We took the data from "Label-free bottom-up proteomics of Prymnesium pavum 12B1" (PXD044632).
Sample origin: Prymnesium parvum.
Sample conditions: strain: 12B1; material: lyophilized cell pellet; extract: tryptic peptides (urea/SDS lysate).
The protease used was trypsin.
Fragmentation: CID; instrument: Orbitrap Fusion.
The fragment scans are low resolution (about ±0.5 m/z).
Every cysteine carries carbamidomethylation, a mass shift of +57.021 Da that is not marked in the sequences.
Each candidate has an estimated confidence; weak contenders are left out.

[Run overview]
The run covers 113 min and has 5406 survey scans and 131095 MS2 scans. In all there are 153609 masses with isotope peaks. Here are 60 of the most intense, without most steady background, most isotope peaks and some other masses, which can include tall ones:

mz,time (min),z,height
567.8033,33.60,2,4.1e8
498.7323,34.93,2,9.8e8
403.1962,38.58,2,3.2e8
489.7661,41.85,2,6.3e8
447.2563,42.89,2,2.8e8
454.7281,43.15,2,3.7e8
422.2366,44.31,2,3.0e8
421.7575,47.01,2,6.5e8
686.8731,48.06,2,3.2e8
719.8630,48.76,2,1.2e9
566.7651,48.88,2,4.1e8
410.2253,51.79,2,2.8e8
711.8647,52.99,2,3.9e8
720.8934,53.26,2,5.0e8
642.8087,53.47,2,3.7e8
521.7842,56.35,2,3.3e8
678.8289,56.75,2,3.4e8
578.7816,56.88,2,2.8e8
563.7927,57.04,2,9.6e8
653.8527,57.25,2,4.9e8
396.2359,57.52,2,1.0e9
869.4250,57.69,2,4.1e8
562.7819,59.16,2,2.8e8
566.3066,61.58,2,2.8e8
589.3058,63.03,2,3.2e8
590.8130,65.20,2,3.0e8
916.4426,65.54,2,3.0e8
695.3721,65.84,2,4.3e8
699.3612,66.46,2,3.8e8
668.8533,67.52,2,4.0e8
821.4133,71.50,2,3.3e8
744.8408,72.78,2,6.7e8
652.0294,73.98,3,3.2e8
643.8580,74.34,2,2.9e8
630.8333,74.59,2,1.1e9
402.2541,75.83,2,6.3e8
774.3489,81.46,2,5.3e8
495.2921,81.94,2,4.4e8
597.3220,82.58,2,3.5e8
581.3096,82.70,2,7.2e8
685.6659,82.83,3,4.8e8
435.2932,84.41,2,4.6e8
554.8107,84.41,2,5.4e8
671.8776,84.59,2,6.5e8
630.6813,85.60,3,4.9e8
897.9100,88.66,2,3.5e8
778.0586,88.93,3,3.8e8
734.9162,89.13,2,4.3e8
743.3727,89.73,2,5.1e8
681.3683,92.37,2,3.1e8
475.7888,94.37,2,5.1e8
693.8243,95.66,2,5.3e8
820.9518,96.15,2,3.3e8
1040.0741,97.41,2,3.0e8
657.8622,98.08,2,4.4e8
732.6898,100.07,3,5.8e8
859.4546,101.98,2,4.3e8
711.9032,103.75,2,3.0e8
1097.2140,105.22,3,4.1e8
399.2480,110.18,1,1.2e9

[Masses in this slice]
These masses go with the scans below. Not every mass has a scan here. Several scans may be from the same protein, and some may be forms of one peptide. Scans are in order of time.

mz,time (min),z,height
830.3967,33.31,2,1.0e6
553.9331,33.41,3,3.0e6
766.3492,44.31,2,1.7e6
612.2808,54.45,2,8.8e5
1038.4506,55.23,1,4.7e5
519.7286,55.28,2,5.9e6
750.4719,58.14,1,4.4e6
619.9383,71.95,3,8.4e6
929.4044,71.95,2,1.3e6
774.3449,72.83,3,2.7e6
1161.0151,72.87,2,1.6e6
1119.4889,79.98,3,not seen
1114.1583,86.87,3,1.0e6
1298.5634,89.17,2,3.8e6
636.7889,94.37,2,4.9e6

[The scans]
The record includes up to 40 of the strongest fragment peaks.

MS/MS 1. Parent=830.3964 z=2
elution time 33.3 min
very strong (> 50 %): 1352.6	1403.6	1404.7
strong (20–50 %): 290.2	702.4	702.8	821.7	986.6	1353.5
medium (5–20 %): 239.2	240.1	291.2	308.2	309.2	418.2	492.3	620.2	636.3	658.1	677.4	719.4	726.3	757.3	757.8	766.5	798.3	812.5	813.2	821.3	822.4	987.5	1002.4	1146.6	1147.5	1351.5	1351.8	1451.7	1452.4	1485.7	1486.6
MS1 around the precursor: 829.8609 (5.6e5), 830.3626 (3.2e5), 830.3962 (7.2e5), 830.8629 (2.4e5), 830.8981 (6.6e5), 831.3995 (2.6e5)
Top candidate: KQPCCPGLVQTTDR
Chance of being right: 0.99
Source protein: GH16 domain-containing protein (AB1Y20_003071, A0AB34JCJ9)
Matched peaks:
| m/z | ion |
|---|---|
| 239.2 | b2-H2O |
| 240.1 | b2-NH3 |
| 290.2 | y2 |
| 492.3 | y4 |
| 620.2 | y5 |
| 702.8 | y12 2+ |
| 719.4 | y6 |
| 757.3 | y13-H2O 2+ |
| 766.5 | y13 2+ |
| 821.7 | precursor-H2O 2+ |
| 822.4 | precursor-NH3 2+ |
| 986.6 | y9 |
| 987.5 | y9 M+1 |
| 1146.6 | y10 |
| 1147.5 | y10 M+1 |
| 1352.6 | b12-H2O |
| 1353.5 | b12-H2O M+1 |
| 1403.6 | y12 |
| 1404.7 | y12 M+1 |
| 1485.7 | b13 |
| 1486.6 | b13 M+1 |

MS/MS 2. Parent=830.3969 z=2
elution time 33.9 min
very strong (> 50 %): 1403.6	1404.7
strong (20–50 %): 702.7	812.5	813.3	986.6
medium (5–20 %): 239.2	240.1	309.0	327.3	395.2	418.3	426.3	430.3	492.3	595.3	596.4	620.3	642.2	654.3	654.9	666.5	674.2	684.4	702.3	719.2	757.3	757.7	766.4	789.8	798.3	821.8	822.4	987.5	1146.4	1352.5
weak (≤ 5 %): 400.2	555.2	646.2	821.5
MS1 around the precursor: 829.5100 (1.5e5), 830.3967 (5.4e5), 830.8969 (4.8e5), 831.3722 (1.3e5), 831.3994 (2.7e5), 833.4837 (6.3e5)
The same precursor as scan 1. The peaks in common include scan 1's y4, y5, y6, y9, y10, y12, y12 2+ and y13 2+.
Top candidate: KQPCCPGLVQTTDR
Chance of being right: 0.99
Source protein: GH16 domain-containing protein (AB1Y20_003071, A0AB34JCJ9)
Matched peaks:
| m/z | ion |
|---|---|
| 239.2 | b2-H2O |
| 240.1 | b2-NH3 |
| 492.3 | y4 |
| 620.3 | y5 |
| 646.2 | a5 |
| 674.2 | b5 |
| 702.7 | y12 2+ |
| 719.2 | y6 |
| 757.3 | y13-H2O 2+ |
| 766.4 | y13 2+ |
| 821.5 | precursor-H2O 2+ |
| 986.6 | y9 |
| 987.5 | y9 M+1 |
| 1146.4 | y10 |
| 1352.5 | b12-H2O |
| 1403.6 | y12 |
| 1404.7 | y12 M+1 |

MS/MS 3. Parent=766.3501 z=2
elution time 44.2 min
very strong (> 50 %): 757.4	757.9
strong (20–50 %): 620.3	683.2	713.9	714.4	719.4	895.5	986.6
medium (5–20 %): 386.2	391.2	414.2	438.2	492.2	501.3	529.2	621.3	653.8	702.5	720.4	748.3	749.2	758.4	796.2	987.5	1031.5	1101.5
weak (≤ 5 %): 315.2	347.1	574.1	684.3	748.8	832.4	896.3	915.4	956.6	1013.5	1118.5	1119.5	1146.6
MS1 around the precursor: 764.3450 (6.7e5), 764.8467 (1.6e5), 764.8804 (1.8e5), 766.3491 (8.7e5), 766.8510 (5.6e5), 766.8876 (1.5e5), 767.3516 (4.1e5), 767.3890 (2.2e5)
Compared with scan 1, this peptide measures about 128.09 Da lighter. Shared peaks include that scan's y4, y5, y6, y9 and y10.
Top candidate: QPCCPGLVQTTDR
Chance of being right: 0.99
Source protein: GH16 domain-containing protein (AB1Y20_003071, A0AB34JCJ9)
Matched peaks:
| m/z | ion |
|---|---|
| 386.2 | b3 |
| 391.2 | y3 |
| 492.2 | y4 |
| 529.2 | b4-NH3 |
| 620.3 | y5 |
| 621.3 | y5 M+1 |
| 653.8 | y11 2+ |
| 683.2 | b6-NH3 |
| 684.3 | b6-NH3 M+1 |
| 719.4 | y6 |
| 720.4 | y6 M+1 |
| 757.4 | precursor-H2O 2+ |
| 796.2 | b7-NH3 |
| 832.4 | y7 |
| 895.5 | b8-NH3 |
| 896.3 | b8-NH3 M+1 |
| 986.6 | y9 |
| 987.5 | y9 M+1 |
| 1146.6 | y10 |

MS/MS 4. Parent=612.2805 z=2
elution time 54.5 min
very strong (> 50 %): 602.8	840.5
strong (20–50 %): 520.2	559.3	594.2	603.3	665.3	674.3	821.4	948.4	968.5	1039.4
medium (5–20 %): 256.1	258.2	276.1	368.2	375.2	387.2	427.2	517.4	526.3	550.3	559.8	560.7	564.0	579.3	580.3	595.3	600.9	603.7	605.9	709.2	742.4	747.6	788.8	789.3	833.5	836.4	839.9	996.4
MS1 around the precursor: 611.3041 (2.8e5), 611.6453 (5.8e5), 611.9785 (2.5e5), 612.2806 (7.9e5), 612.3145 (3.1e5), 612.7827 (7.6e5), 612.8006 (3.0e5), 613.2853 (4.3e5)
Top candidate: LAAFM(ox)DPADEK
Chance of being right: 0.99
Source protein: GH16 domain-containing protein (AB1Y20_003071, A0AB34JCJ9)
Matched peaks:
| m/z | ion |
|---|---|
| 256.1 | b3 |
| 258.2 | y2-H2O |
| 276.1 | y2 |
| 375.2 | a4 |
| 520.2 | y9 2+ |
| 550.3 | b5 |
| 559.3 | y5 |
| 602.8 | precursor-H2O 2+ |
| 665.3 | b6 |
| 674.3 | y6 |
| 821.4 | y7 |
| 833.5 | b8 |
| 948.4 | b9 |
| 968.5 | y8 |
| 1039.4 | y9 |

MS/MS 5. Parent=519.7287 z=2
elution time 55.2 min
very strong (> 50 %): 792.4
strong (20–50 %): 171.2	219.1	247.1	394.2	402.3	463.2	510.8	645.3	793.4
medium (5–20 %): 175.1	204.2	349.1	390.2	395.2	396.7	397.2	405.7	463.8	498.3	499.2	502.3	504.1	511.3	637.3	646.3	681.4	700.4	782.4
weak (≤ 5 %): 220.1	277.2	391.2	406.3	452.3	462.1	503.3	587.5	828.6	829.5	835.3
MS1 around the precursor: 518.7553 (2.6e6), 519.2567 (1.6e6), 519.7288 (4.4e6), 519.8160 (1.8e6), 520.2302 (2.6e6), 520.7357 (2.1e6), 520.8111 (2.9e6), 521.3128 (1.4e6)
Top candidate: DMFENPTGK
Chance of being right: 0.99
Source protein: GH16 domain-containing protein (AB1Y20_003071, A0AB34JCJ9)
Matched peaks:
| m/z | ion |
|---|---|
| 204.2 | y2 |
| 219.1 | a2 |
| 247.1 | b2 |
| 394.2 | b3 |
| 395.2 | b3 M+1 |
| 396.7 | y7 2+ |
| 402.3 | y4 |
| 498.3 | y5-H2O |
| 510.8 | precursor-H2O 2+ |
| 637.3 | b5 |
| 645.3 | y6 |
| 646.3 | y6 M+1 |
| 792.4 | y7 |
| 793.4 | y7 M+1 |
| 835.3 | b7 |

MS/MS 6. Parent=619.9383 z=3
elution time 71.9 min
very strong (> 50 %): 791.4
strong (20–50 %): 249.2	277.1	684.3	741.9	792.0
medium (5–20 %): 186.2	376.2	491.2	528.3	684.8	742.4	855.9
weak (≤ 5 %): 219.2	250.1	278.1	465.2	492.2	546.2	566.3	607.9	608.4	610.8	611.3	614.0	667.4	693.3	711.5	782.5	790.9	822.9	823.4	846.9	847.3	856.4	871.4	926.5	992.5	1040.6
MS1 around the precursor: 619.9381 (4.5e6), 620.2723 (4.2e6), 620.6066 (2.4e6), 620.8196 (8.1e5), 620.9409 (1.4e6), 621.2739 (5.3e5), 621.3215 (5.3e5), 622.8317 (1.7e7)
Top candidate: FEVDPTENYHNYAMK
Chance of being right: 0.99
Source protein: GH16 domain-containing protein (AB1Y20_003071, A0AB34JCJ9)
Matched peaks:
| m/z | ion |
|---|---|
| 249.2 | a2 |
| 277.1 | b2 |
| 376.2 | b3 |
| 491.2 | b4 |
| 492.2 | b4 M+1 |
| 607.9 | b10-H2O 2+ |
| 614.0 | precursor-H2O 3+ |
| 684.3 | y11 2+ |
| 741.9 | y12 2+ |
| 791.4 | y13 2+ |
| 846.9 | y14-H2O 2+ |
| 855.9 | y14 2+ |
| 926.5 | y7 |

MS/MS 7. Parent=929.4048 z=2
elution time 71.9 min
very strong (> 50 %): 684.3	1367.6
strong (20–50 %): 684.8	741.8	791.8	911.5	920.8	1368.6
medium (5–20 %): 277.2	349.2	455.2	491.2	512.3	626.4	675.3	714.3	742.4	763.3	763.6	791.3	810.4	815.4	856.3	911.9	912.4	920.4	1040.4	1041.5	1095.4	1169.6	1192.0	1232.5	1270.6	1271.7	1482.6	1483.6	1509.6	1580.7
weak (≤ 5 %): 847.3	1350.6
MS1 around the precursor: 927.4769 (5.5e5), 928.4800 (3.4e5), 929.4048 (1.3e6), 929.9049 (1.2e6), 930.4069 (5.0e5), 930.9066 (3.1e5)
Same neutral mass as scan 6, in a different charge state and at about the same time. Recurring here: scan 6's b2, b4, y11 2+, y12 2+ and y13 2+.
Top candidate: FEVDPTENYHNYAMK
Chance of being right: 0.99
Source protein: GH16 domain-containing protein (AB1Y20_003071, A0AB34JCJ9)
Matched peaks:
| m/z | ion |
|---|---|
| 277.2 | b2 |
| 349.2 | y3 |
| 491.2 | b4 |
| 512.3 | y4 |
| 626.4 | y5 |
| 675.3 | y11-H2O 2+ |
| 684.3 | y11 2+ |
| 741.8 | y12 2+ |
| 763.3 | y6 |
| 791.8 | y13 2+ |
| 920.4 | precursor-H2O 2+ |
| 1040.4 | y8 |
| 1041.5 | y8 M+1 |
| 1095.4 | b9 |
| 1169.6 | y9 |
| 1232.5 | b10 |
| 1270.6 | y10 |
| 1350.6 | y11-NH3 |
| 1367.6 | y11 |
| 1368.6 | y11 M+1 |
| 1482.6 | y12 |
| 1483.6 | y12 M+1 |
| 1509.6 | b12 |
| 1580.7 | b13 |

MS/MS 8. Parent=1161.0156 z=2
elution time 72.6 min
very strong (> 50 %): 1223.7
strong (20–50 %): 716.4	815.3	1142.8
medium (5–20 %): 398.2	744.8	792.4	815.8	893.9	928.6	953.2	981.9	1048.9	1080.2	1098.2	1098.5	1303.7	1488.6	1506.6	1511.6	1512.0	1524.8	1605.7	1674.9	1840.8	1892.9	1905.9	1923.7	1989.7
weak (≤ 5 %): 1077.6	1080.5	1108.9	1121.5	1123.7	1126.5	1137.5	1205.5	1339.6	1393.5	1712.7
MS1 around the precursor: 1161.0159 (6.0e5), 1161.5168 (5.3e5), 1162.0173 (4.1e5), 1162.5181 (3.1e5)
Top candidate: GSDVCQYCQPPTIVGCTPPGK
Chance of being right: 0.90
Source protein: GH16 domain-containing protein (AB1Y20_003071, A0AB34JCJ9)
Matched peaks:
| m/z | ion |
|---|---|
| 398.2 | y4 |
| 716.4 | y7 |
| 792.4 | b7-H2O |
| 815.3 | y8 |
| 928.6 | y9 |
| 953.2 | b8-NH3 |
| 981.9 | y17 2+ |
| 1080.5 | b9-H2O |
| 1098.5 | b9 |
| 1123.7 | y20-H2O 2+ |
| 1126.5 | y11 |
| 1205.5 | y12-H2O |
| 1223.7 | y12 |
| 1393.5 | b12 |
| 1488.6 | b13-H2O |
| 1506.6 | b13 |
| 1512.0 | y14 |
| 1605.7 | b14 |
| 1674.9 | y15 |
| 1905.9 | b17-H2O |
| 1923.7 | b17 |

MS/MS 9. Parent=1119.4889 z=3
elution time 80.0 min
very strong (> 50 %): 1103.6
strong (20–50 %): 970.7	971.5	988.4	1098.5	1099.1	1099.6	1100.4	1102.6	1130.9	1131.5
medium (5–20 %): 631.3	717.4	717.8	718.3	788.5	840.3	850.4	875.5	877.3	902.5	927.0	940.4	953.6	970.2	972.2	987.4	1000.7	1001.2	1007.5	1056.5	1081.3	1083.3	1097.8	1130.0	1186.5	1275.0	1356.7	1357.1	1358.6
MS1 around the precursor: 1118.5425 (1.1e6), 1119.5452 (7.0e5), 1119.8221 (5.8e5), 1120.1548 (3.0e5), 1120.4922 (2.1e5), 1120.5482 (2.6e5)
Top candidate: GSDVCQYCQPPTIVGCTPPGKDM(ox)FENPTGK
Chance of being right: 0.60
Source protein: GH16 domain-containing protein (AB1Y20_003071, A0AB34JCJ9), if the peptide is right
Matched peaks:
| m/z | ion |
|---|---|
| 717.4 | y13 2+ |
| 953.6 | b17-H2O 2+ or b8-NH3 |
| 970.2 | b8 |
| 1098.5 | b9 |
| 1130.0 | y21 2+ |
| 1357.1 | b24 2+ |

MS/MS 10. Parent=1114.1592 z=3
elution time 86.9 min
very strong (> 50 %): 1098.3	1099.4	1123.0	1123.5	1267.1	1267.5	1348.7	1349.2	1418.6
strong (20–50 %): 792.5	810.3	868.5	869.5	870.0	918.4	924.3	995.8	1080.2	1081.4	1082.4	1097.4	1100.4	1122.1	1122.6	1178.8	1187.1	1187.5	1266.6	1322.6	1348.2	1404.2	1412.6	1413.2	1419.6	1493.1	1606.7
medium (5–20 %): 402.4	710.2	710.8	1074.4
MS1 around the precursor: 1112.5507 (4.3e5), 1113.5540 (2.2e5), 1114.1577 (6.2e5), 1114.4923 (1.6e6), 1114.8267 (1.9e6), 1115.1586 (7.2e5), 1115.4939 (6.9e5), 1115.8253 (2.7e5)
Top candidate: GSDVCQYCQPPTIVGCTPPGKDMFENPTGK
Chance of being right: 0.90
Source protein: GH16 domain-containing protein (AB1Y20_003071, A0AB34JCJ9)
Matched peaks:
| m/z | ion |
|---|---|
| 402.4 | y4 |
| 710.2 | y20-H2O 3+ |
| 792.5 | y7 |
| 810.3 | b7 |
| 868.5 | y16 2+ |
| 918.4 | y17 2+ |
| 1098.3 | b9 |
| 1122.1 | y21 2+ |
| 1266.6 | y23 2+ |
| 1348.7 | b24 2+ |
| 1404.2 | b25-H2O 2+ |
| 1413.2 | b25 2+ |

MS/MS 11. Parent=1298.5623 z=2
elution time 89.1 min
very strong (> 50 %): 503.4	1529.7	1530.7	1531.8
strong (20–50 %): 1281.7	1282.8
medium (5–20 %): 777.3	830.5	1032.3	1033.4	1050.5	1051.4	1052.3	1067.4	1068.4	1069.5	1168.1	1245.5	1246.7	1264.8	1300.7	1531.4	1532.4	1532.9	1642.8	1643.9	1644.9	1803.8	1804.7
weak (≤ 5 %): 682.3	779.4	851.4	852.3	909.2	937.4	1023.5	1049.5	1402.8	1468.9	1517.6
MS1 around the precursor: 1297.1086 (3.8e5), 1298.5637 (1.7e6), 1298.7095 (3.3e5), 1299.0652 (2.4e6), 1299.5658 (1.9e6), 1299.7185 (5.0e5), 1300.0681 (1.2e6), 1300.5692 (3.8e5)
Top candidate: GTDVCNFCIPSTYTESGGTYAPAK
Chance of being right: 0.60
Source protein: GH16 domain-containing protein (AB1Y20_003071, A0AB34JCJ9), if the peptide is right
Matched peaks:
| m/z | ion |
|---|---|
| 777.3 | b7-NH3 |
| 851.4 | y9 |
| 937.4 | b8-NH3 |
| 1023.5 | y19-H2O 2+ |
| 1032.3 | y19 2+ |
| 1049.5 | b9-H2O |
| 1050.5 | b9-NH3 |
| 1067.4 | b9 |
| 1529.7 | y15 |
| 1642.8 | y16 |
| 1643.9 | y16 M+1 |
| 1804.7 | a16 |

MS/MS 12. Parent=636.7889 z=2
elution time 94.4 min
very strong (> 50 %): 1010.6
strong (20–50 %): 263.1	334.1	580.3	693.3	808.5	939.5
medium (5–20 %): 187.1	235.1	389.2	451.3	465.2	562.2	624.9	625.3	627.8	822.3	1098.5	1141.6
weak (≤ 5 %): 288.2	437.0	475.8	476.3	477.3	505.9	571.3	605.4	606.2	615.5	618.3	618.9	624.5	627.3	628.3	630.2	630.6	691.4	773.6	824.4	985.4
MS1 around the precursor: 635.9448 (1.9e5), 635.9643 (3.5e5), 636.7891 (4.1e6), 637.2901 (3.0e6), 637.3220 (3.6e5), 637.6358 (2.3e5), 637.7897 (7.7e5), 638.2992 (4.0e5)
Top candidate: MMAMDIEYLR
Chance of being right: 0.99
Source protein: GH16 domain-containing protein (AB1Y20_003071, A0AB34JCJ9)
Matched peaks:
| m/z | ion |
|---|---|
| 235.1 | a2 |
| 263.1 | b2 |
| 288.2 | y2 |
| 334.1 | b3 |
| 451.3 | y3 |
| 465.2 | b4 |
| 505.9 | y8 2+ |
| 571.3 | y9 2+ |
| 580.3 | y4 |
| 627.8 | precursor-H2O 2+ |
| 693.3 | b6 or y5 |
| 808.5 | y6 |
| 822.3 | b7 |
| 939.5 | y7 |
| 985.4 | b8 |
| 1010.6 | y8 |
| 1098.5 | b9 |
| 1141.6 | y9 |

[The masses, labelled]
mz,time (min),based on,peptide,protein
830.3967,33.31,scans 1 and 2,KQPCCPGLVQTTDR,GH16 domain-containing protein (A0AB34JCJ9)
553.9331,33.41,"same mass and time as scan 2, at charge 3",KQPCCPGLVQTTDR,GH16 domain-containing protein (A0AB34JCJ9)
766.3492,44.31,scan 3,QPCCPGLVQTTDR,GH16 domain-containing protein (A0AB34JCJ9)
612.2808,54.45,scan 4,LAAFM(ox)DPADEK,GH16 domain-containing protein (A0AB34JCJ9)
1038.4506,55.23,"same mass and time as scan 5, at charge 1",DMFENPTGK,GH16 domain-containing protein (A0AB34JCJ9)
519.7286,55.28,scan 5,DMFENPTGK,GH16 domain-containing protein (A0AB34JCJ9)
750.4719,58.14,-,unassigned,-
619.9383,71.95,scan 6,FEVDPTENYHNYAMK,GH16 domain-containing protein (A0AB34JCJ9)
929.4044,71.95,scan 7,FEVDPTENYHNYAMK,GH16 domain-containing protein (A0AB34JCJ9)
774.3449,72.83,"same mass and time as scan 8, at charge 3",GSDVCQYCQPPTIVGCTPPGK,GH16 domain-containing protein (A0AB34JCJ9)
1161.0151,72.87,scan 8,GSDVCQYCQPPTIVGCTPPGK,GH16 domain-containing protein (A0AB34JCJ9)
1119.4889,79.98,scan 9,GSDVCQYCQPPTIVGCTPPGKDM(ox)FENPTGK (uncertain),"GH16 domain-containing protein (A0AB34JCJ9), if the peptide is right"
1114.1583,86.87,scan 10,GSDVCQYCQPPTIVGCTPPGKDMFENPTGK,GH16 domain-containing protein (A0AB34JCJ9)
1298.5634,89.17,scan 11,GTDVCNFCIPSTYTESGGTYAPAK (uncertain),"GH16 domain-containing protein (A0AB34JCJ9), if the peptide is right"
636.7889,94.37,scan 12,MMAMDIEYLR,GH16 domain-containing protein (A0AB34JCJ9)

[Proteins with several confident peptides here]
- Scans 1, 2, 3, 4, 5, 6, 7, 8, 10 and 12: 8 peptides of GH16 domain-containing protein (AB1Y20_003071, A0AB34JCJ9). These scans cover residues 165-208, 309-319, 472-486 and 564-573 of its 767 residues. Scans 9 and 11 may belong here too.